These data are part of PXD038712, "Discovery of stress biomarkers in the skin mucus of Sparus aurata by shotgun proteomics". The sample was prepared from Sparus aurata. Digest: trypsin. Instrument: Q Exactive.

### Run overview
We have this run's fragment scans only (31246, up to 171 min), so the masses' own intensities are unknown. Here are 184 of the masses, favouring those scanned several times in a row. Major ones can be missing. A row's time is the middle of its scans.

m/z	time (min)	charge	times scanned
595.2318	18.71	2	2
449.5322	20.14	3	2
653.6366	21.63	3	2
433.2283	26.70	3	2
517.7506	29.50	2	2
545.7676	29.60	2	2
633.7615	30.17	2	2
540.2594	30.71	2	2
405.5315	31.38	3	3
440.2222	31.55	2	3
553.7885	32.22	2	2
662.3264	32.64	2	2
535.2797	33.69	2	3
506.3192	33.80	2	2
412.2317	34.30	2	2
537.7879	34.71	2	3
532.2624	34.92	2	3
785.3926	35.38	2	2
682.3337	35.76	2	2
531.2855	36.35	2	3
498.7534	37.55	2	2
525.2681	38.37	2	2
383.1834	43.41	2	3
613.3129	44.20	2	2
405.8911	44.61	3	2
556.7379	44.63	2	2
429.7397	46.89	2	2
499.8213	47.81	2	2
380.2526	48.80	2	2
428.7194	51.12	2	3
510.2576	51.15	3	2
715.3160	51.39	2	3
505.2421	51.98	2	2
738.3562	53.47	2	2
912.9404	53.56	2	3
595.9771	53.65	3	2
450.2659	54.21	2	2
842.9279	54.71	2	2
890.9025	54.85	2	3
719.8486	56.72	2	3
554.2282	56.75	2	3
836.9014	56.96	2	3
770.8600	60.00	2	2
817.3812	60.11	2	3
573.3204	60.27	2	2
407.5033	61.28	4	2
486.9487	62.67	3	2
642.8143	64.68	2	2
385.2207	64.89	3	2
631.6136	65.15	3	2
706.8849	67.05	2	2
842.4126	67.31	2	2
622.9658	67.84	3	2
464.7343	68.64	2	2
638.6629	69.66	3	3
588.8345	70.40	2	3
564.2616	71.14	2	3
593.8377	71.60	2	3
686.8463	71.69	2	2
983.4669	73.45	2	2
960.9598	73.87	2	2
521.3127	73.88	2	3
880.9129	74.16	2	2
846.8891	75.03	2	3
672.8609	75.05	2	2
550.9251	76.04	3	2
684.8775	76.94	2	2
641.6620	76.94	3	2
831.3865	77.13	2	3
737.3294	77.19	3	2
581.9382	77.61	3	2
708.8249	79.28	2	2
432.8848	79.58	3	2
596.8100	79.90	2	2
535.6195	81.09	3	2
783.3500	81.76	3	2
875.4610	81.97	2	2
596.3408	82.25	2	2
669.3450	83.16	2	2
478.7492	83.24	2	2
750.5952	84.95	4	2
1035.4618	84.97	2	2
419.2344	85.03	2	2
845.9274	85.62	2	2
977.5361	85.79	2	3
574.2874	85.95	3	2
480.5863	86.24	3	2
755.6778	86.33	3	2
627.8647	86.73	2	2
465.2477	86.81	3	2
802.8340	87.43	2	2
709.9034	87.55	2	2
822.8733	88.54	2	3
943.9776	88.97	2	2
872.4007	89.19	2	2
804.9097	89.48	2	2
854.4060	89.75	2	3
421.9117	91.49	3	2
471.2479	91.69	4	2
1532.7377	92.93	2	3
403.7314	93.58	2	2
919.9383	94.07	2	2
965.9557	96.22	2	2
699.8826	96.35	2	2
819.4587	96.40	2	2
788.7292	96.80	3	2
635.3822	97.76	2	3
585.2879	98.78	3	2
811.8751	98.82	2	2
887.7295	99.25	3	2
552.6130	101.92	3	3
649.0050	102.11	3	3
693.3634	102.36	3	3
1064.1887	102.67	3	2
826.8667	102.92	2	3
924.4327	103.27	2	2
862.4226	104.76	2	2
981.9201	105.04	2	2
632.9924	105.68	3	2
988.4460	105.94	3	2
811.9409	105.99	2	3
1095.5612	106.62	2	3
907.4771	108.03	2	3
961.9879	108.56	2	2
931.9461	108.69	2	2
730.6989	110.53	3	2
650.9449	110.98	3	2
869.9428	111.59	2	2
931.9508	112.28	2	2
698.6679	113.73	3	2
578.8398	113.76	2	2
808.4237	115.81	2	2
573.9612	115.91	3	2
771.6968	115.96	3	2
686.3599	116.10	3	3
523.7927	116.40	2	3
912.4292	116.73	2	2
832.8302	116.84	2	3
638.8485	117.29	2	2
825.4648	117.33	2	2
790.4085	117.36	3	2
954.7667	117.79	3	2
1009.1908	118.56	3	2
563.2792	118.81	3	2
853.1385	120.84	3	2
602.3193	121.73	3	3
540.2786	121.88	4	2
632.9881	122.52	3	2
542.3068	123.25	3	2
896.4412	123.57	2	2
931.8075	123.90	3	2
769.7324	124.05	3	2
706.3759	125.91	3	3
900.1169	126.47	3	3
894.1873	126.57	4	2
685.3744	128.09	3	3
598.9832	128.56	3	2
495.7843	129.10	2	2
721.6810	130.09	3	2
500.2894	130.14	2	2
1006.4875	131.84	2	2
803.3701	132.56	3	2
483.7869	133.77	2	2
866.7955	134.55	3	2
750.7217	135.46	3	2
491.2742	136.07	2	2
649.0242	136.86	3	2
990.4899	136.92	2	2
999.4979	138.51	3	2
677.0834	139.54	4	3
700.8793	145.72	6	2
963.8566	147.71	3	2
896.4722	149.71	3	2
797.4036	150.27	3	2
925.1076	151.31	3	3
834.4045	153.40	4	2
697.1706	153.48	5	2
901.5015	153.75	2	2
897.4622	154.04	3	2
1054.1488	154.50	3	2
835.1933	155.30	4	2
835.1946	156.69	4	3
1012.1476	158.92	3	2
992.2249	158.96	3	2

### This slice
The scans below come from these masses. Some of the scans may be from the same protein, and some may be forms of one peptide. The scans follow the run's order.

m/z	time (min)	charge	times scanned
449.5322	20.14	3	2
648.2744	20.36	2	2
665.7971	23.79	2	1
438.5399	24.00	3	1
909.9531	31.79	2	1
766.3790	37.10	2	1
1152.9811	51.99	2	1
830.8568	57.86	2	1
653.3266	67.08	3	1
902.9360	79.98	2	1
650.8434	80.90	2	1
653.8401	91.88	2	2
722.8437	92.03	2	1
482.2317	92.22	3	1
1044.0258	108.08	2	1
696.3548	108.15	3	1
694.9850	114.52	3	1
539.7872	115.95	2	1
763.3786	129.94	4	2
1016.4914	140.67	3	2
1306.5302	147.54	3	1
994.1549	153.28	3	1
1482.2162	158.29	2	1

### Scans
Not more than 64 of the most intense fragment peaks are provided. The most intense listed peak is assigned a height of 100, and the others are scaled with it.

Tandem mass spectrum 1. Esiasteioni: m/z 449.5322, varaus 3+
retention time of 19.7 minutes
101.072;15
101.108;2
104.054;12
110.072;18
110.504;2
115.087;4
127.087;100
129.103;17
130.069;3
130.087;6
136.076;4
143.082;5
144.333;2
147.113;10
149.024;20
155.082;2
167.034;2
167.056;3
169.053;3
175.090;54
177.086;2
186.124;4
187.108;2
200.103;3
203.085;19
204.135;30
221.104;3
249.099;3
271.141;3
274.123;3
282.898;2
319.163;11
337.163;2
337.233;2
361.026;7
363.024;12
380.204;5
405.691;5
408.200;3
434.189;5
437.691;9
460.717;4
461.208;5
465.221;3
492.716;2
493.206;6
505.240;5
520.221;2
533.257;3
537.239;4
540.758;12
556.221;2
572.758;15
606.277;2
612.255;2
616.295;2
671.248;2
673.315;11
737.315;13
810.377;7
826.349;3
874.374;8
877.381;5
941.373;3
Peptide call: AMAAQHGM(+15.99)VDDGK (prob. 0.99)
Protein: Scinderin like b (scinlb, A0A671XSP4)
Labelled peaks: 175.090 = a2 | 204.135 = y2 | 203.085 = b2 | 110.072 = Imm-H | 129.103 = y1-H2O | 101.072 = Imm-Q | 572.758 = y11++ | 737.315 = y7 | 540.758 = y11-CH4SO++ | 104.054 = Imm-M | 673.315 = y7-CH4SO | 319.163 = y3 | 147.113 = y1 | 437.691 = y8++ | 874.374 = y8 | 810.377 = y8-CH4SO | 130.087 = y1-NH3 | 493.206 = y9-NH3++ | 405.691 = y8-CH4SO++ | 143.082 = int AA | 505.240 = y10-CH4SO++ | 434.189 = y4 | 115.087 = int AA-CO | 186.124 = y2-H2O | 537.239 = y10++ | 533.257 = y5 | 408.200 = int AAQH | 200.103 = int AQ | 274.123 = b3 | 271.141 = int AAQ | 492.716 = y9-H2O++ | 616.295 = y6-CH4SO | 187.108 = y2-NH3 | 337.163 = int AQH | 101.108 = Imm-K

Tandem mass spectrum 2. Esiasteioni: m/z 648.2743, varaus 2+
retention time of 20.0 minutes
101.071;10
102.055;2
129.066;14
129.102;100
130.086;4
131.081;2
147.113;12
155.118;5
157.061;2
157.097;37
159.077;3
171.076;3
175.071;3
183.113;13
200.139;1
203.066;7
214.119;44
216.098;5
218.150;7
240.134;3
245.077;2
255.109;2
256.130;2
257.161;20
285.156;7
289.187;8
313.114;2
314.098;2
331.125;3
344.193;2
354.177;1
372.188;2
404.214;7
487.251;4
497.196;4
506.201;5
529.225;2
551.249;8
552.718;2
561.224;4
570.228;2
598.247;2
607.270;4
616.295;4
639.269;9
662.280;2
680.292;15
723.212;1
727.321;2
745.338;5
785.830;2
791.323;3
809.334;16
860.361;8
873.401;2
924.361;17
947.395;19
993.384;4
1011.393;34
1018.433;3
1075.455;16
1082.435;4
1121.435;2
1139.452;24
Peptide call: GVGASDEEM(+15.99)DAAK (prob. 0.99)
Protein: Scinderin like b (scinlb, A0A671XSP4)
Labelled peaks: 129.102 = a2 | 214.119 = b3 | 157.097 = b2 | 1011.393 = y9 | 1139.452 = y11 | 257.161 = a4 | 947.395 = y9-CH4SO | 924.361 = y8 | 1075.455 = y11-CH4SO | 809.334 = y7 | 680.292 = y6 | 129.066 = int GA | 147.113 = y1 | 101.071 = int GA-CO | 639.269 = precursor-H2O++ | 289.187 = y3 | 860.361 = y8-CH4SO | 551.249 = y5 | 404.214 = y4 | 218.150 = y2 | 203.066 = int SD | 285.156 = b4 | 216.098 = int GAS | 745.338 = y7-CH4SO | 506.201 = y9++ | 497.196 = y9-H2O++ | 1082.435 = y10 | 561.224 = y11-H2O++ | 993.384 = y9-H2O | 130.086 = y1-NH3 | 487.251 = y5-CH4SO | 616.295 = y6-CH4SO | 791.323 = y7-H2O | 175.071 = int SD-CO | 331.125 = int GASD | 159.077 = int AS | 1018.433 = y10-CH4SO | 662.280 = y6-H2O | 1121.435 = y11-H2O | 344.193 = a5 | 102.055 = Imm-E | 131.081 = int AS-CO | 372.188 = b5 | 598.247 = b7-H2O | 245.077 = int DE | 570.228 = y11++ | 200.139 = y2-H2O | 354.177 = b5-H2O

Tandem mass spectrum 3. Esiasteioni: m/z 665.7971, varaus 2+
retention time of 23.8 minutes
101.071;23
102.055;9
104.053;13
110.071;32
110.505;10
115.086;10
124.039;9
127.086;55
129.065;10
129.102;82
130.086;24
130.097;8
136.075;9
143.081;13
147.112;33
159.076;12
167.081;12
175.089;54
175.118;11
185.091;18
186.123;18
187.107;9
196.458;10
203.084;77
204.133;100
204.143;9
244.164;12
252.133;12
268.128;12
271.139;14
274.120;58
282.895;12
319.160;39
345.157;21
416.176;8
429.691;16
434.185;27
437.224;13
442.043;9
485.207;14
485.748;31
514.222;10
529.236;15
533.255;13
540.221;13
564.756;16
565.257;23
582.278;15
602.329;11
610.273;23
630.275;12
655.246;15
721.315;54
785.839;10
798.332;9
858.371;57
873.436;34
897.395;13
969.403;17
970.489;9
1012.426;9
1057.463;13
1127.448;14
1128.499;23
Compared with scan 1, the neutral mass is about 16.00 Da lighter. Shared peaks include that scan's b2, b3, y1, y2, y3, y4 and y5. Shifted by that mass, divided by the ion's charge: scan 1's y7 to 721.315, y8 to 858.371, y8++ to 429.691, y10++ to 529.236, y11++ to 564.756.
Peptide call: AMAAQHGMVDDGK (prob. 0.99)
Protein: Scinderin like b (scinlb, A0A671XSP4)
Labelled peaks: 204.133 = y2 | 129.102 = y1-H2O | 203.084 = b2 | 274.120 = b3 | 858.371 = y8 | 721.315 = y7 | 175.089 = a2 | 319.160 = y3 | 147.112 = y1 | 110.071 = Imm-H | 434.185 = y4 | 130.086 = y1-NH3 | 610.273 = b6 | 101.071 = Imm-Q | 1128.499 = y11 | 345.157 = b4 | 186.123 = y2-H2O | 969.403 = y9-NH3 | 564.756 = y11++ | 429.691 = y8++ | 582.278 = a6 | 529.236 = y10++ | 271.139 = int AAQ | 485.207 = y9-NH3++ | 1127.448 = b11 | 1057.463 = y10 | 104.053 = Imm-M | 897.395 = b9 | 143.081 = int AA | 533.255 = y5 | 630.275 = y12++ | 115.086 = int AA-CO | 1012.426 = b10 | 798.332 = b8 | 187.107 = y2-NH3 | 416.176 = y4-H2O

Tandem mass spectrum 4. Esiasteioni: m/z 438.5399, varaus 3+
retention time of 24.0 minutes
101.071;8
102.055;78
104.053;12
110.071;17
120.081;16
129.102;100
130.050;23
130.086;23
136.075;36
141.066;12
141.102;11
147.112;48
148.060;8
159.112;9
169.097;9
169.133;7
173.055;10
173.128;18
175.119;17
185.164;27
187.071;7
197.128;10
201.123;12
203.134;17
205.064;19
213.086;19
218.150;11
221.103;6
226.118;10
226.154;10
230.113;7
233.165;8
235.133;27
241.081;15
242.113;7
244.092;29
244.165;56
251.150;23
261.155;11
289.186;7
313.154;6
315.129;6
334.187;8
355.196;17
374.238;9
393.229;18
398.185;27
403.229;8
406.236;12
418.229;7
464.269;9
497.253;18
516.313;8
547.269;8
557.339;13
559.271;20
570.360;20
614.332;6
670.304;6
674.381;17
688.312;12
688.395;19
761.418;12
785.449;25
Peptide call: LHM(+15.99)VEEGEEPK (prob. 0.99)
Protein: Scinderin like b (scinlb, A0A671XSP4)
Labelled peaks: 129.102 = y1-H2O | 102.055 = Imm-E | 244.165 = y2 | 147.112 = y1 | 398.185 = b3 | 251.150 = b2 | 130.086 = y1-NH3 | 559.271 = y5 | 497.253 = b4 | 355.196 = y3-H2O | 110.071 = Imm-H | 688.312 = y6 | 104.053 = Imm-M | 226.154 = y2-H2O | 334.187 = b3-CH4SO | 670.304 = y6-H2O

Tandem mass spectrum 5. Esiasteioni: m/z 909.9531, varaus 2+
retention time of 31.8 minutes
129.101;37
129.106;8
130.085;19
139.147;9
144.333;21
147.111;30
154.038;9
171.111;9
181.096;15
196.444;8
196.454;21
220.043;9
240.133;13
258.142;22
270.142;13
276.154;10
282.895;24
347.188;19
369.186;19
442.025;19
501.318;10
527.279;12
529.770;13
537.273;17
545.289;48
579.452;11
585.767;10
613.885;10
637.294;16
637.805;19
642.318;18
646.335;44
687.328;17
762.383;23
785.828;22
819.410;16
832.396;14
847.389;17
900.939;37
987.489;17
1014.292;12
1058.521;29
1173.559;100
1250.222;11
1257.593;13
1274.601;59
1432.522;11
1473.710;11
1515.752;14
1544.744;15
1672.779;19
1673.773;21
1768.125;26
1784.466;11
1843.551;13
Peptide call: (-17.03)-QTRPAPQGPAADTPTAEK (prob. 0.99)
Protein: Zinc finger CCCH-type containing 11A (zc3h11a, A0A671UBU3)
Labelled peaks: 1173.559 = b12 | 1274.601 = b13 | 545.289 = y5 | 646.335 = y6 | 129.101 = y1-H2O | 900.939 = precursor-H2O++ | 147.111 = y1 | 1058.521 = b11 | 762.383 = b7 | 258.142 = y2-H2O | 1673.773 = b17 isotope | 637.805 = b13++ | 369.186 = b3 | 130.085 = y1-NH3 | 1672.779 = b17 | 347.188 = y3 | 987.489 = b10 | 537.273 = b5 | 819.410 = b8 | 832.396 = y8 | 529.770 = b11++ | 270.142 = int PTA | 240.133 = int PAA | 1257.593 = b13-NH3 | 527.279 = y5-H2O | 276.154 = y2

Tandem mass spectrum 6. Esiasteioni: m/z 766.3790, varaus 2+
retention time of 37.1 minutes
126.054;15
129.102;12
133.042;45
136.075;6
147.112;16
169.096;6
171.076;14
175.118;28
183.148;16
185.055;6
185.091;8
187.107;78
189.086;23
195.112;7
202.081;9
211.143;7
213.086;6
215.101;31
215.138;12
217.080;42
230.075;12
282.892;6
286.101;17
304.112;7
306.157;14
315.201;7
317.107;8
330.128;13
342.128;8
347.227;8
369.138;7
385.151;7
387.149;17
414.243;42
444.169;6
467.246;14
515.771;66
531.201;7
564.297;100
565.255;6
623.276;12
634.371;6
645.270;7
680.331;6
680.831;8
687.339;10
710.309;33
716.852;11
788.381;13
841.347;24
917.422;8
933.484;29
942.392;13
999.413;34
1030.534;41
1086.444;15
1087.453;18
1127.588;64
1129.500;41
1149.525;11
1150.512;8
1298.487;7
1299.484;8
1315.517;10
Peptide call: SESTPPPSDSTVSLK (prob. 0.99)
Protein: Echinoderm microtubule-associated protein-like 4 (LOC115597163, A0A671XS99)
Labelled peaks: 564.297 = y11++ | 515.771 = y10++ | 1127.588 = y11 | 217.080 = b2 | 1030.534 = y10 | 933.484 = y9 | 189.086 = a2 | 1087.453 = b11 isotope | 286.101 = b3-H2O | 387.149 = b4-H2O | 147.112 = y1 | 1086.444 = b11 | 467.246 = y9++ | 129.102 = y1-H2O | 347.227 = y3 | 304.112 = b3 | 634.371 = y6

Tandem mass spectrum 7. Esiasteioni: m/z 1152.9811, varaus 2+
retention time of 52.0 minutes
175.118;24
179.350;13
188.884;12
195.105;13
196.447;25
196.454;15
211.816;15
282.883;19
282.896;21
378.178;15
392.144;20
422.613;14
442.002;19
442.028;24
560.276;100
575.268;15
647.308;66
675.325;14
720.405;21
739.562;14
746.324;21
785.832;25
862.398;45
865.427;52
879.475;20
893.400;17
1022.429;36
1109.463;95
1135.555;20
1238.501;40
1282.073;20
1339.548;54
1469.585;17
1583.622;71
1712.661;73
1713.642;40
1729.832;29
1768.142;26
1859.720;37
Peptide call: LSSSAFEDETESC(+57.02)SQSPNSSR (prob. 0.99)
Protein: Zinc finger CCCH-type containing 11A (zc3h11a, A0A671UBU3)
Labelled peaks: 560.276 = y5 | 1109.463 = y10 | 1712.661 = y15 | 1583.622 = y14 | 647.308 = y6 | 1339.548 = y12 | 862.398 = y8 | 1238.501 = y11 | 1859.720 = y16 | 1022.429 = y9 | 175.118 = y1 | 392.144 = int FED

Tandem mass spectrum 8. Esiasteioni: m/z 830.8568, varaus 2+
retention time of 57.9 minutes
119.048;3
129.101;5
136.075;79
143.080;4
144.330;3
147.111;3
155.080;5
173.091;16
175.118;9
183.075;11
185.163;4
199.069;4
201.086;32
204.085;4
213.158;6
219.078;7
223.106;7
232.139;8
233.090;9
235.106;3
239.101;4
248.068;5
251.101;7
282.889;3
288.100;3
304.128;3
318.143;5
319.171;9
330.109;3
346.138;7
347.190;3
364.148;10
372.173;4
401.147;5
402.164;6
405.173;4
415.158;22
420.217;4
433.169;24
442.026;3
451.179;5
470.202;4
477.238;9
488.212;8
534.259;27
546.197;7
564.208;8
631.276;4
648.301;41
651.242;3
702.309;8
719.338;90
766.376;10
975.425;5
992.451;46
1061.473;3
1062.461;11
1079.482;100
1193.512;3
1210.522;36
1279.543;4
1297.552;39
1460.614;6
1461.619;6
Peptide call: EAYSMSC(+57.02)IANGGTSGR (prob. 0.99)
Protein: Echinoderm microtubule-associated protein-like 4 (LOC115597163, A0A671XS99)
Labelled peaks: 1079.482 = y11 | 719.338 = y8 | 136.075 = Imm-Y | 992.451 = y10 | 648.301 = y7 | 1297.552 = y13 | 1210.522 = y12 | 201.086 = b2 | 534.259 = y6 | 433.169 = b4-H2O | 173.091 = a2 | 1062.461 = y11-NH3 | 183.075 = b2-H2O | 364.148 = b3 | 319.171 = y3 | 477.238 = y5 | 233.090 = int YS-H2O | 175.118 = y1 | 488.212 = y10-NH3++ | 232.139 = y2 | 702.309 = y8-NH3 | 564.208 = b5-H2O | 223.106 = int YS-CO | 251.101 = int YS | 346.138 = b3-H2O | 219.078 = int SM | 1461.619 = y14 isotope | 1460.614 = y14 | 451.179 = b4 | 248.068 = int SC(+57.02) | 975.425 = y10-NH3 | 420.217 = y4 | 631.276 = y7-NH3 | 1279.543 = y13-H2O | 651.242 = b6-H2O | 1061.473 = y11-H2O | 235.106 = int AY

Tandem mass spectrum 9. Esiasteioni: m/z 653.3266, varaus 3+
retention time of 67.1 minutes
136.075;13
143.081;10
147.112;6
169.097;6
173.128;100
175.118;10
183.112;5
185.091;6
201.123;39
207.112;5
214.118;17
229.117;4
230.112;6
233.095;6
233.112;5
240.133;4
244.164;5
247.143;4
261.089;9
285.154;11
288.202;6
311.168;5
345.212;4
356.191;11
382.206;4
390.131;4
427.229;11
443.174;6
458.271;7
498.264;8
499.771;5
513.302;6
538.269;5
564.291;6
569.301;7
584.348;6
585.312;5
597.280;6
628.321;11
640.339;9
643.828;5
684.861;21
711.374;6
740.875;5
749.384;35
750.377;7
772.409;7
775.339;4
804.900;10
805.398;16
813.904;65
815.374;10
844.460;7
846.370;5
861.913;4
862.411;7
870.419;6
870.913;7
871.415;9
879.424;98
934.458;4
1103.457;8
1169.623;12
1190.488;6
Peptide call: SLMEEIQEREESPRPK (prob. 0.99)
Protein: Echinoderm microtubule-associated protein-like 4 (LOC115597163, A0A671XS99)
Labelled peaks: 173.128 = a2 | 879.424 = y14++ | 813.904 = y13++ | 201.123 = b2 | 749.384 = y12++ | 684.861 = y11++ | 805.398 = y13-NH3++ | 628.321 = y10++ | 804.900 = y13-H2O++ | 871.415 = y14-NH3++ isotope | 261.089 = int ME | 870.913 = y14-NH3++ | 584.348 = y5 | 564.291 = y9++ | 443.174 = int EESP | 185.091 = int SP | 147.112 = y1 | 870.419 = y14-H2O++ | 233.095 = int ME-CO | 244.164 = y2 | 499.771 = y8++ | 740.875 = y12-NH3++ | 183.112 = b2-H2O | 390.131 = int MEE

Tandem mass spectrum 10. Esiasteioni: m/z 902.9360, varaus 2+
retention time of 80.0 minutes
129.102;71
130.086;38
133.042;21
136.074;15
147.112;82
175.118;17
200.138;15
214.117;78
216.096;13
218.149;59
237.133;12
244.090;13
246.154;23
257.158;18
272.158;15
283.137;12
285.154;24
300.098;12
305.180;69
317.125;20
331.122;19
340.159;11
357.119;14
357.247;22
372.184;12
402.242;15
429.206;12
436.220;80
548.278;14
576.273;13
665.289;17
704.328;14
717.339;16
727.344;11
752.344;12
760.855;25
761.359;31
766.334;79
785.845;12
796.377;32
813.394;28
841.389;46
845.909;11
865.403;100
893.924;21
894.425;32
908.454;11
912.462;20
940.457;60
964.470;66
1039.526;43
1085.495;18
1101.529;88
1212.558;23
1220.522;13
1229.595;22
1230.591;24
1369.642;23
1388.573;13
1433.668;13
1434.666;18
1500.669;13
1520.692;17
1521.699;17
Peptide call: GGVASGFQHVVTNDMSAK (prob. 0.99)
Protein: Scinderin like b (scinlb, A0A671XSP4)
Labelled peaks: 865.403 = y8 | 1101.529 = y10 | 147.112 = y1 | 436.220 = y4 | 766.334 = y7 | 214.117 = b3 | 129.102 = y1-H2O | 305.180 = y3 | 964.470 = y9 | 940.457 = b10 | 218.149 = y2 | 841.389 = b9 | 1039.526 = b11 | 130.086 = y1-NH3 | 796.377 = y15++ | 894.425 = precursor-NH3++ | 761.359 = y14++ isotope | 813.394 = a9 | 760.855 = y14++ | 285.154 = b4 | 1230.591 = y11 isotope | 1212.558 = y11-NH3 | 1369.642 = b14 | 1229.595 = y11 | 893.924 = precursor-H2O++ | 912.462 = a10 | 331.122 = int TND | 257.158 = a4 | 1434.666 = y13 isotope | 665.289 = y6 | 717.339 = y13++ | 200.138 = y2-H2O | 548.278 = a7 | 704.328 = b8 | 576.273 = b7 | 1433.668 = y13 | 216.096 = int TN | 1500.669 = b15 | 785.845 = b16-NH3++ | 237.133 = int HV | 752.344 = y14-NH3++ | 372.184 = b5 | 429.206 = b6 | 845.909 = y16++

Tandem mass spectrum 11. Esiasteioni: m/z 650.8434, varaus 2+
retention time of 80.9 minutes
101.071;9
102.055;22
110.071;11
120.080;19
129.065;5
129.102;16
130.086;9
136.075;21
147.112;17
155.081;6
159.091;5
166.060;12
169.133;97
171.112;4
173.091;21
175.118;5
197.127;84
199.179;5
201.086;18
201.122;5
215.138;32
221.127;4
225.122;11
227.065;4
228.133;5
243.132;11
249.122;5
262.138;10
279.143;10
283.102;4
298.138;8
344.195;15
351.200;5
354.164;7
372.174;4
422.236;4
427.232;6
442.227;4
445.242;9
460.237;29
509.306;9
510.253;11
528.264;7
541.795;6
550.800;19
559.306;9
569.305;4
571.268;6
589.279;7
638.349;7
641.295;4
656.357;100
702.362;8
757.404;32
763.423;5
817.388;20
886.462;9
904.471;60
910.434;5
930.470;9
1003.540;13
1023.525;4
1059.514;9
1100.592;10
Peptide call: AEPVFTPPSIDK (prob. 0.99)
Protein: Echinoderm microtubule-associated protein-like 4 (LOC115597163, A0A671XS99)
Labelled peaks: 656.357 = y6 | 904.471 = y8 | 757.404 = y7 | 102.055 = Imm-E | 173.091 = a2 | 120.080 = Imm-F | 550.800 = y10++ | 201.086 = b2 | 147.112 = y1 | 129.102 = y1-H2O | 344.195 = int PVF | 1003.540 = y9 | 510.253 = int PPSID | 1100.592 = y10 | 262.138 = y2 | 559.306 = y5 | 886.462 = y8-H2O | 445.242 = int PVFT | 130.086 = y1-NH3 | 298.138 = b3 | 638.349 = y6-H2O | 541.795 = y10-H2O++

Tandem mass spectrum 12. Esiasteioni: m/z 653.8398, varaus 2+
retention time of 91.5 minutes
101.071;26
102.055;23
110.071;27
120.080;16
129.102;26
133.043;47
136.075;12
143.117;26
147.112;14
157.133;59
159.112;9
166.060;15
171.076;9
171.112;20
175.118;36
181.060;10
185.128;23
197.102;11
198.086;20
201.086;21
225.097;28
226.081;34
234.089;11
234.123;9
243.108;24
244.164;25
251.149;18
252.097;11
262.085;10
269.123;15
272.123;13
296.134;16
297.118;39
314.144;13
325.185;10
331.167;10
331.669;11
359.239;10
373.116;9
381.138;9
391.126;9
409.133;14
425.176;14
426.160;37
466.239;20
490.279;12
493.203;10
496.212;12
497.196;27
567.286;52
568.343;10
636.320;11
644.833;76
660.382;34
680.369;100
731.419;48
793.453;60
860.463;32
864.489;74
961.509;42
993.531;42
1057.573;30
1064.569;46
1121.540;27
Peptide call: QNAEAILTSGFR (prob. 0.99)
Protein: Uncharacterized LOC115575854 (LOC115575854, A0A671XHW8)
Labelled peaks: 680.369 = y6 | 644.833 = precursor-H2O++ | 864.489 = y8 | 793.453 = y7 | 157.133 = int AI-CO | 567.286 = y5 | 1064.569 = y10 | 993.531 = y9 | 297.118 = b3-NH3 | 426.160 = b4-NH3 | 175.118 = y1 | 226.081 = b2-NH3 | 225.097 = b2-H2O | 497.196 = b5-NH3 | 101.071 = a1 | 243.108 = b2 | 185.128 = int AI | 102.055 = Imm-E | 201.086 = int AE | 466.239 = y4 | 296.134 = b3-H2O | 120.080 = Imm-F | 425.176 = b4-H2O | 314.144 = b3 | 272.123 = int AEA | 496.212 = b5-H2O

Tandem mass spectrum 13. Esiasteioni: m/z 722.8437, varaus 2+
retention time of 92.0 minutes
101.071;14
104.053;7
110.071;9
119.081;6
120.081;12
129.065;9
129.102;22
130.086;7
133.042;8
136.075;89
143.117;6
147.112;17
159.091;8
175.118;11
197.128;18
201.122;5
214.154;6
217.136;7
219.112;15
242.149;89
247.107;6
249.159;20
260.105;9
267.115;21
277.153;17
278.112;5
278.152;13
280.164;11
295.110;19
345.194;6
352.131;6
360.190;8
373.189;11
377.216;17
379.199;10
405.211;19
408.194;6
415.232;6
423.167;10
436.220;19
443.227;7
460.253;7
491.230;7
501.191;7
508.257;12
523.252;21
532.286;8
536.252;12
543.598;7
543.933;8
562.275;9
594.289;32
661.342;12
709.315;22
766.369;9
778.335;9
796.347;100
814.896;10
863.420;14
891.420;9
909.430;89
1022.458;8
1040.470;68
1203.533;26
Peptide call: GALYMISDASGTMK (prob. 0.99)
Protein: Scinderin like b (scinlb, A0A671XSP4)
Labelled peaks: 796.347 = y8 | 136.075 = Imm-Y | 242.149 = b3 | 909.430 = y9 | 1040.470 = y10 | 594.289 = y6 | 1203.533 = y11 | 709.315 = y7 | 129.102 = y1-H2O | 267.115 = int YM-CO | 523.252 = y5 | 249.159 = int LY-CO | 405.211 = b4 | 436.220 = y4 | 295.110 = int YM | 147.112 = y1 | 377.216 = a4 | 277.153 = int LY | 101.071 = a2 | 278.152 = y2 | 508.257 = a5 | 536.252 = b5 | 379.199 = y3 | 129.065 = b2 | 891.420 = y9-H2O | 778.335 = y8-H2O | 1022.458 = y10-H2O | 130.086 = y1-NH3 | 104.053 = Imm-M | 408.194 = int LYM | 214.154 = a3 | 201.122 = int IS

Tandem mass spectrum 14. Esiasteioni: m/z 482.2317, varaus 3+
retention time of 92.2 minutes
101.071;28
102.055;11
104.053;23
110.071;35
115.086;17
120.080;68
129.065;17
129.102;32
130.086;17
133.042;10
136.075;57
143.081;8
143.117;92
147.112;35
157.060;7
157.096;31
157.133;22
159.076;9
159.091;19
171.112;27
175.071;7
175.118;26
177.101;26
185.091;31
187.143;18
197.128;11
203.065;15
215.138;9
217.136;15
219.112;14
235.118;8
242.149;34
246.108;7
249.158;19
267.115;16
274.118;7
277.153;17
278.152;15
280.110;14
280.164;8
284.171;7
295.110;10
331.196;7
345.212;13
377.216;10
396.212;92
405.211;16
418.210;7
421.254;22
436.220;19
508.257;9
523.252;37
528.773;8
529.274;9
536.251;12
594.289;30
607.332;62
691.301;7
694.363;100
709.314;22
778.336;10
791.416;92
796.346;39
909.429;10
The same neutral mass as scan 13, at another charge and at about the same time. The peaks in common include that scan's y1, y2, y4, y5, y6, y7, y8 and y9.
Peptide call: GALYMISDASGTMK (prob. 0.99)
Protein: Scinderin like b (scinlb, A0A671XSP4)
Labelled peaks: 136.075 = Imm-Y | 796.346 = y8 | 523.252 = y5 | 147.112 = y1 | 242.149 = b3 | 129.102 = y1-H2O | 594.289 = y6 | 101.071 = a2 | 104.053 = Imm-M | 709.314 = y7 | 436.220 = y4 | 129.065 = b2 | 130.086 = y1-NH3 | 405.211 = b4 | 278.152 = y2 | 536.251 = b5 | 778.336 = y8-H2O | 909.429 = y9 | 377.216 = a4 | 508.257 = a5 | 691.301 = y7-H2O | 246.108 = int SGT | 418.210 = y4-H2O

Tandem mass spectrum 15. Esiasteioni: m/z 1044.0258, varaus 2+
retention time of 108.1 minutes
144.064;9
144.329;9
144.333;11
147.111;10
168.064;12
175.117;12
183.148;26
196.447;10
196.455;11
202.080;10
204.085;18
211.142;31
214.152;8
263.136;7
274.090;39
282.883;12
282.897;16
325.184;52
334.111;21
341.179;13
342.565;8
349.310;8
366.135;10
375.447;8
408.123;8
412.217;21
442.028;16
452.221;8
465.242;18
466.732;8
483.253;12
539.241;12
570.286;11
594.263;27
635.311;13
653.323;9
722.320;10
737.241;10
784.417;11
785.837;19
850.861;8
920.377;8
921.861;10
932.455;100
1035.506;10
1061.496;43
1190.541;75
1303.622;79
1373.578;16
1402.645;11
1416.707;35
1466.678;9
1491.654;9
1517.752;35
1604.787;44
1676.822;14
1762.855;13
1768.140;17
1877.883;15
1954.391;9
Peptide call: PLNSASTLLEEPLQGTTC(+57.02)R (prob. 0.99)
Protein: Zinc finger CCCH-type containing 11A (zc3h11a, A0A671UBU3)
Labelled peaks: 932.455 = y8 | 1303.622 = y11 | 1190.541 = y10 | 325.184 = b3 | 1604.787 = y14 | 1061.496 = y9 | 1517.752 = y13 | 1416.707 = y12 | 211.142 = b2 | 594.263 = y5 | 183.148 = a2 | 412.217 = b4 | 465.242 = b5-H2O | 1762.855 = y16 | 483.253 = b5 | 175.117 = y1 | 784.417 = b8 | 570.286 = b6 | 722.320 = y6 | 202.080 = int NS | 1035.506 = precursor-NH3++ | 653.323 = b7-H2O

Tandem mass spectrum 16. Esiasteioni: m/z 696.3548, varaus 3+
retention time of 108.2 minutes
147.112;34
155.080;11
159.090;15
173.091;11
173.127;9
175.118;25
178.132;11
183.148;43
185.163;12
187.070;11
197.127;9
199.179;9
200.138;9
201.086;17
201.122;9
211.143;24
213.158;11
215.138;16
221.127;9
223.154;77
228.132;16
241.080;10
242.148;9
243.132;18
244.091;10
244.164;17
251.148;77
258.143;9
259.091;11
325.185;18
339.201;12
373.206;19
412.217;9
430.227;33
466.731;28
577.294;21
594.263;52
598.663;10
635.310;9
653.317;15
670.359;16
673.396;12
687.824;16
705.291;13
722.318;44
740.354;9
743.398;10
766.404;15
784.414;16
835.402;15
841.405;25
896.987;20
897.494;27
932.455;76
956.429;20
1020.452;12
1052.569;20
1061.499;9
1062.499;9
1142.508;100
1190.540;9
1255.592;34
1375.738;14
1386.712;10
The same neutral mass as scan 15, at another charge and at about the same time. Shared peaks include scan 15's b4, b8, y1, y5, y6, y8, y9 and y10.
Peptide call: PLNSASTLLEEPLQGTTC(+57.02)R (prob. 0.99)
Protein: Zinc finger CCCH-type containing 11A (zc3h11a, A0A671UBU3)
Labelled peaks: 932.455 = y8 | 594.263 = y5 | 722.318 = y6 | 183.148 = a2 | 466.731 = y8++ | 897.494 = b9 | 175.118 = y1 | 211.143 = b2 | 373.206 = int ASTL | 325.185 = b3 | 784.414 = b8 | 835.402 = y7 | 766.404 = b8-H2O | 653.317 = b7-H2O | 705.291 = y6-NH3 | 339.201 = int PLQ | 1062.499 = y9 isotope | 1190.540 = y10 | 1061.499 = y9 | 412.217 = b4

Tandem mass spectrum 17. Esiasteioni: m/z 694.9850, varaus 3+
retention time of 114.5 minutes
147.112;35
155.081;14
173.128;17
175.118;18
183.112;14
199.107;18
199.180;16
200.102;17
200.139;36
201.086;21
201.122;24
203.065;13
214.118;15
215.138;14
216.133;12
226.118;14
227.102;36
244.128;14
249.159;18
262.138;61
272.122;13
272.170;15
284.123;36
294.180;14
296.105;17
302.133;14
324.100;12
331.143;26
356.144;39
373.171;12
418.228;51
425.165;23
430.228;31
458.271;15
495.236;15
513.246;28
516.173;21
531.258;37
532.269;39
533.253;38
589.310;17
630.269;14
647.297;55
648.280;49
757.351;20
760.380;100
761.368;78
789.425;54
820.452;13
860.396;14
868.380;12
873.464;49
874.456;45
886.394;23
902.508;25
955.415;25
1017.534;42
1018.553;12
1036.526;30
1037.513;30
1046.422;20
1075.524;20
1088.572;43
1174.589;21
Peptide call: QAMLSPEEC(+57.02)YILDN(+0.98)GVDK (prob. 0.70); or QAMLSPEEC(+57.02)YILDNGVDK picked at isotope +1 (prob. 0.15)
The 1 Da shift has two readings: isotope or deamidation.
Protein: Scinderin like b (scinlb, A0A671XSP4)
Labelled peaks for the leading candidate: 761.368 = y7 | 262.138 = y2 | 418.228 = y4 | 648.280 = y6 | 874.456 = y8 | 356.144 = int PEE | 533.253 = y5 | 531.258 = b5 | 147.112 = y1 | 1037.513 = y9 | 513.246 = b5-H2O | 331.143 = b3 | 886.394 = b8 | 516.173 = int PEEC(+57.02) | 1046.422 = b9 | 757.351 = b7 | 200.102 = b2 | 630.269 = y6-H2O | 244.128 = y2-H2O | 272.122 = int N(+0.98)GV | 868.380 = b8-H2O

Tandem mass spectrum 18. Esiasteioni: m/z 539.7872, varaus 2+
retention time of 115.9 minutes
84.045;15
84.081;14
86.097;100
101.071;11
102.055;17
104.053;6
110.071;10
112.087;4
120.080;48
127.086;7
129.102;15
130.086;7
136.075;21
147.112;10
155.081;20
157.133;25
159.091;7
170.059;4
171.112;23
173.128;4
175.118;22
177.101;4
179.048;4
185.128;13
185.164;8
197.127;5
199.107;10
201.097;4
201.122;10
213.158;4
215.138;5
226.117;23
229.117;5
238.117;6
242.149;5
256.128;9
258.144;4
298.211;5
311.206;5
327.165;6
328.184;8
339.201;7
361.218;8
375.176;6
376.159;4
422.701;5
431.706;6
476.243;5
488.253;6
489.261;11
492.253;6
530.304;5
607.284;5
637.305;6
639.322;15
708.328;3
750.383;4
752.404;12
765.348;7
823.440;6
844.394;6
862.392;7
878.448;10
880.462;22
Peptide call: TPGALFVW(+31.99)R (prob. 0.90)
Protein: Scinderin like b (scinlb, A0A671XSP4)
Labelled peaks: 86.097 = Imm-L/I | 120.080 = Imm-F | 157.133 = int AL-CO | 226.117 = int PGA | 171.112 = a2 | 175.118 = y1 | 880.462 = y7 | 155.081 = int PG | 639.322 = y4 | 185.128 = int AL | 752.404 = y5 | 489.261 = y8++ | 199.107 = b2 | 256.128 = b3 | 127.086 = int PG-CO | 339.201 = int PGAL | 159.091 = Imm-W | 327.165 = b4 | 375.176 = y2-H2O | 238.117 = b3-H2O | 823.440 = y6 | 492.253 = y3 | 242.149 = int GAL | 112.087 = Imm-R-NH3 | 376.159 = y2-NH3

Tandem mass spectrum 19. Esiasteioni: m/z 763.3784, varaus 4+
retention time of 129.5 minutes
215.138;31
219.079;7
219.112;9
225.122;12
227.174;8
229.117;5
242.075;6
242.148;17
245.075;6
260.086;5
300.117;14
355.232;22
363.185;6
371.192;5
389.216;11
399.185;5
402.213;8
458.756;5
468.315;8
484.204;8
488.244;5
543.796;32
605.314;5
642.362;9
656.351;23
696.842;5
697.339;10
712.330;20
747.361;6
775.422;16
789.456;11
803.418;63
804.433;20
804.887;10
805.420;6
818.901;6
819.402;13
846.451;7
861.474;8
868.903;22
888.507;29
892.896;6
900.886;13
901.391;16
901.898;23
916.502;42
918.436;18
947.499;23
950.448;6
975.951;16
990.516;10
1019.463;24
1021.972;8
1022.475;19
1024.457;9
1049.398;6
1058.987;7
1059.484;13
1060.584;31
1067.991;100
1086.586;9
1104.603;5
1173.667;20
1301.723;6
Peptide call: GRPITMFIPSDVENYEDVRTELPSER (prob. 0.90)
Protein: Echinoderm microtubule-associated protein-like 4 (LOC115597163, A0A671XS99)
Labelled peaks: 1067.991 = y18++ | 803.418 = b7 | 916.502 = b8 | 543.796 = y9++ | 215.138 = int IT | 888.507 = a8 | 1019.463 = y17++ | 656.351 = b6 | 868.903 = y14++ | 712.330 = y18+++ | 918.436 = y15++ | 975.951 = y16++ | 775.422 = a7 | 300.117 = int PSD | 1059.484 = y18-NH3++ | 1086.586 = y9 | 402.213 = b7++ | 1058.987 = y18-H2O++ | 747.361 = y12++ | 245.075 = int ED | 399.185 = int PSDV | 458.756 = b8++ | 229.117 = int VE | 488.244 = y4

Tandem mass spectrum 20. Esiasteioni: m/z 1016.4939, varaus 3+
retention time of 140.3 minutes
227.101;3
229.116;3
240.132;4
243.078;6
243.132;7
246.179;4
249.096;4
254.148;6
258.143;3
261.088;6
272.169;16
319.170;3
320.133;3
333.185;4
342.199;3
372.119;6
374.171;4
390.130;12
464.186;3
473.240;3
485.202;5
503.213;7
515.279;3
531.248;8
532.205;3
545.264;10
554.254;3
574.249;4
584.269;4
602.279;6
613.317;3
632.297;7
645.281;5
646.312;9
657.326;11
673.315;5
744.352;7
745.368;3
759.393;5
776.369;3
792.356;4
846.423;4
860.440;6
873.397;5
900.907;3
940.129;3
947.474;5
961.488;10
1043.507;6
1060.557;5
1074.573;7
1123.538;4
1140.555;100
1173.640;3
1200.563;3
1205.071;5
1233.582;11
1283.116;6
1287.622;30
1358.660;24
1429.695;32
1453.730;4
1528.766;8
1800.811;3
Peptide call: SNPENNVGLITM(+15.99)ANNC(+57.02)EVLTTLTPDTGR (prob. 0.90)
Protein: 26S proteasome non-ATPase regulatory subunit 4 (PSMD4, A0A2R2YUM6)
Labelled peaks: 545.264 = y5 | 961.488 = y9 | 646.312 = y6 | 1074.573 = y10 | 860.440 = y8 | 759.393 = y7 | 333.185 = y3 | 1173.640 = y11

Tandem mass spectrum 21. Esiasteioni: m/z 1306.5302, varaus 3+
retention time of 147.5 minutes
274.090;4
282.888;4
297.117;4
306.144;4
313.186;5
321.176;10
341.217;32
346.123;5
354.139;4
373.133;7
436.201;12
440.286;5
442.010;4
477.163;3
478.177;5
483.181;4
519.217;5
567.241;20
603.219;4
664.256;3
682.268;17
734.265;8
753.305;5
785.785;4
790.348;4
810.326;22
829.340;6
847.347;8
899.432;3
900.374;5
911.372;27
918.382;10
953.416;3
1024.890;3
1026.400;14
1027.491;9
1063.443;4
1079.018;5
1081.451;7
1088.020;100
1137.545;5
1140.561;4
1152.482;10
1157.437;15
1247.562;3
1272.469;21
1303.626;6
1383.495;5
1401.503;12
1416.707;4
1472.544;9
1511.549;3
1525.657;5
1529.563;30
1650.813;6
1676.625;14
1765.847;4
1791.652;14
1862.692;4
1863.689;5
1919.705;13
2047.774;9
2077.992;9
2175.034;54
Peptide call: MTEDEQIAYALQMSMQGAGADFGAEDMDTGADMDSSK (prob. 0.99)
Protein: 26S proteasome non-ATPase regulatory subunit 4 (PSMD4, A0A2R2YUM6)
Labelled peaks: 1529.563 = y15 | 911.372 = y9 | 810.326 = y8 | 1272.469 = y12 | 567.241 = y5 | 682.268 = y6 | 1157.437 = y11 | 1026.400 = y10 | 1791.652 = y17 | 1676.625 = y16 | 1919.705 = y19 | 436.201 = y4 | 1401.503 = y13 | 321.176 = y3 | 1152.482 = b10 | 918.382 = b8 | 1472.544 = y14 | 2047.774 = y21 | 847.347 = b7 | 734.265 = b6 | 373.133 = int DEQ | 1081.451 = b9 | 829.340 = b7-H2O | 753.305 = y7 | 900.374 = b8-H2O | 478.177 = int QMSM | 346.123 = int TED | 1383.495 = y13-H2O | 313.186 = int QIA | 1863.689 = y18 isotope | 306.144 = int AYA | 1063.443 = b9-H2O | 1862.692 = y18 | 1247.562 = b11-H2O | 1511.549 = y15-H2O | 664.256 = y6-H2O | 477.163 = b4

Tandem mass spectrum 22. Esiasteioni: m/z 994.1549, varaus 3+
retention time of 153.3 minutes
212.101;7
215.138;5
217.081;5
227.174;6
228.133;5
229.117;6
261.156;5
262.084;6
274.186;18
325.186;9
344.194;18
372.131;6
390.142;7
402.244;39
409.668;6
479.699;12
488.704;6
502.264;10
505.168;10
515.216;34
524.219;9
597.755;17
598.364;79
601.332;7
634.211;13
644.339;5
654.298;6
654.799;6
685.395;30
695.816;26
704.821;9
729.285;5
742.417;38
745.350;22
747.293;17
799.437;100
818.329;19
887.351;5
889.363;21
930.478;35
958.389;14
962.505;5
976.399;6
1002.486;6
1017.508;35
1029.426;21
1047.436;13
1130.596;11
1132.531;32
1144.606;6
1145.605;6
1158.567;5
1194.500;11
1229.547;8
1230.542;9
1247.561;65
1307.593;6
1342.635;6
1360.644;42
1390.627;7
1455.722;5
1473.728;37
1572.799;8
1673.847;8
Peptide call: C(+57.02)TQDELAASAFLTVLLDDSMGGSPVQVR (prob. 0.99)
Protein: Scinderin like b (scinlb, A0A671XSP4)
Labelled peaks: 799.437 = y8 | 598.364 = y5 | 1247.561 = y12 | 1360.644 = y13 | 402.244 = y3 | 742.417 = y7 | 1473.728 = y14 | 930.478 = y9 | 1017.508 = y10 | 1132.531 = y11 | 685.395 = y6 | 1029.426 = b10-H2O | 889.363 = b8 | 818.329 = b7 | 274.186 = y2 | 747.293 = b6 | 958.389 = b9-H2O | 1047.436 = b10 | 634.211 = b5 | 1194.500 = b11 | 505.168 = b4 | 325.186 = int PVQ | 1230.542 = y12-NH3 | 1229.547 = y12-H2O | 1572.799 = y15 | 1673.847 = y16 | 390.142 = b3 | 1390.627 = b13-H2O | 262.084 = b2 | 976.399 = b9 | 372.131 = b3-H2O | 1307.593 = b12 | 229.117 = int LD | 1342.635 = y13-H2O | 227.174 = int LL | 729.285 = b6-H2O | 1455.722 = y14-H2O | 215.138 = int LT | 228.133 = int VQ | 261.156 = int FL

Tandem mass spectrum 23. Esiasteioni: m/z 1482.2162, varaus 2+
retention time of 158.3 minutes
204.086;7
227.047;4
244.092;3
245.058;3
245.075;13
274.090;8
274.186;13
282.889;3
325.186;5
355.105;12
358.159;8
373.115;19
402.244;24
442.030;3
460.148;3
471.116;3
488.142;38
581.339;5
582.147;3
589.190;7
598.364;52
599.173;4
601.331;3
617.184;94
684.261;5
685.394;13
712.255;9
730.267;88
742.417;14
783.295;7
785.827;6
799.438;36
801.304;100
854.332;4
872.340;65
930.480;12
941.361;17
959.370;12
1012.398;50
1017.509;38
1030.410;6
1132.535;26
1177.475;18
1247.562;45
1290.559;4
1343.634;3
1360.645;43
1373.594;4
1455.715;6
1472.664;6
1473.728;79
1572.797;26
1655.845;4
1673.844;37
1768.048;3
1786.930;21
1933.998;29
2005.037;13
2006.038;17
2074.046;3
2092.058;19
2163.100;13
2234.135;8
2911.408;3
Compared with scan 22, this peptide measures about 17.03 Da lighter. Shared peaks include scan 22's y9, y10, y11, y12, y13, y14, y15 and y16. Shifted by that mass: scan 22's b2 to 245.058, b3 to 373.115, b4 to 488.142, b5 to 617.184, b6 to 730.267.
Peptide call: C(+39.99)TQDELAASAFLTVLLDDSMGGSPVQVR (prob. 0.75)
Protein: Scinderin like b (scinlb, A0A671XSP4), if the peptide is right
Labelled peaks: 801.304 = b7 | 617.184 = b5 | 730.267 = b6 | 1473.728 = y14 | 872.340 = b8 | 598.364 = y5 | 1012.398 = b10-H2O | 1247.562 = y12 | 1360.645 = y13 | 488.142 = b4 | 1017.509 = y10 | 1673.844 = y16 | 799.438 = y8 | 1933.998 = y18 | 1572.797 = y15 | 1132.535 = y11 | 402.244 = y3 | 1786.930 = y17 | 2092.058 = y20 | 373.115 = b3 | 1177.475 = b11 | 2006.038 = y19 isotope | 941.361 = b9-H2O | 742.417 = y7 | 685.394 = y6 | 2163.100 = y21 | 245.075 = int DE | 274.186 = y2 | 2005.037 = y19 | 959.370 = b9 | 930.480 = y9 | 355.105 = b3-H2O | 712.255 = b6-H2O | 2234.135 = y22 | 358.159 = int DEL | 783.295 = b7-H2O | 589.190 = a5 | 1455.715 = y14-H2O | 1472.664 = b14-H2O | 1030.410 = b10 | 325.186 = int PVQ | 581.339 = y5-NH3 | 1373.594 = b13-H2O | 1290.559 = b12 | 599.173 = b5-H2O | 854.332 = b8-H2O | 1655.845 = y16-H2O | 227.047 = b2-H2O | 471.116 = b4-NH3 | 244.092 = int QD | 2074.046 = y20-H2O | 460.148 = a4 | 245.058 = b2

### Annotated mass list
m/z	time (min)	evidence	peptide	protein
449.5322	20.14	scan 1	AMAAQHGM(+15.99)VDDGK	scinlb
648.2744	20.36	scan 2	GVGASDEEM(+15.99)DAAK	scinlb
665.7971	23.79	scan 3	AMAAQHGMVDDGK	scinlb
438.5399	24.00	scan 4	LHM(+15.99)VEEGEEPK	scinlb
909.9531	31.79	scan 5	(-17.03)-QTRPAPQGPAADTPTAEK	zc3h11a
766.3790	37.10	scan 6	SESTPPPSDSTVSLK	Echinoderm microtubule-associated protein-like 4 (A0A671XS99)
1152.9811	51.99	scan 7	LSSSAFEDETESC(+57.02)SQSPNSSR	zc3h11a
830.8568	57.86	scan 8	EAYSMSC(+57.02)IANGGTSGR	Echinoderm microtubule-associated protein-like 4 (A0A671XS99)
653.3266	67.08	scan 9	SLMEEIQEREESPRPK	Echinoderm microtubule-associated protein-like 4 (A0A671XS99)
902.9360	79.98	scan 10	GGVASGFQHVVTNDMSAK	scinlb
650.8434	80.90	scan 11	AEPVFTPPSIDK	Echinoderm microtubule-associated protein-like 4 (A0A671XS99)
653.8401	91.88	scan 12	QNAEAILTSGFR	Uncharacterized LOC115575854 (A0A671XHW8)
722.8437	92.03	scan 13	GALYMISDASGTMK	scinlb
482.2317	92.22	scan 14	GALYMISDASGTMK	scinlb
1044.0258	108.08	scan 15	PLNSASTLLEEPLQGTTC(+57.02)R	zc3h11a
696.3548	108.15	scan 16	PLNSASTLLEEPLQGTTC(+57.02)R	zc3h11a
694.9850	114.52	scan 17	QAMLSPEEC(+57.02)YILDN(+0.98)GVDK (uncertain)	scinlb
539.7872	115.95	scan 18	TPGALFVW(+31.99)R	scinlb
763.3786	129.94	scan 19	GRPITMFIPSDVENYEDVRTELPSER	Echinoderm microtubule-associated protein-like 4 (A0A671XS99)
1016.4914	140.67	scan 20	SNPENNVGLITM(+15.99)ANNC(+57.02)EVLTTLTPDTGR	PSMD4
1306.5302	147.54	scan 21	MTEDEQIAYALQMSMQGAGADFGAEDMDTGADMDSSK	PSMD4
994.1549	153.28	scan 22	C(+57.02)TQDELAASAFLTVLLDDSMGGSPVQVR	scinlb
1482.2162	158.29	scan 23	C(+39.99)TQDELAASAFLTVLLDDSMGGSPVQVR (uncertain)	scinlb, if the peptide is right

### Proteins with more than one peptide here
- Scans 1, 2, 3, 4, 10, 13, 14, 17, 18 and 22: 8 peptides of Scinderin like b (scinlb, A0A671XSP4). These scans cover residues 125-142, 213-223, 253-266, 278-295, 387-399, 453-480 and 553-574 of its 731 residues. Scan 23 may belong here too.
- Scans 5, 7, 15 and 16: 3 peptides of Zinc finger CCCH-type containing 11A (zc3h11a, A0A671UBU3). These scans cover residues 668-688, 706-723 and 777-795 of its 930 residues.
- Scans 6, 8, 9, 11 and 19: 5 peptides of Echinoderm microtubule-associated protein-like 4 (LOC115597163, A0A671XS99). These scans cover residues 77-92, 124-139, 256-281, 907-918 and 959-973 of its 997 residues.
- Scans 20 and 21: 2 peptides of 26S proteasome non-ATPase regulatory subunit 4 (PSMD4, A0A2R2YUM6). These scans cover residues 43-70 and 281-317 of its 375 residues.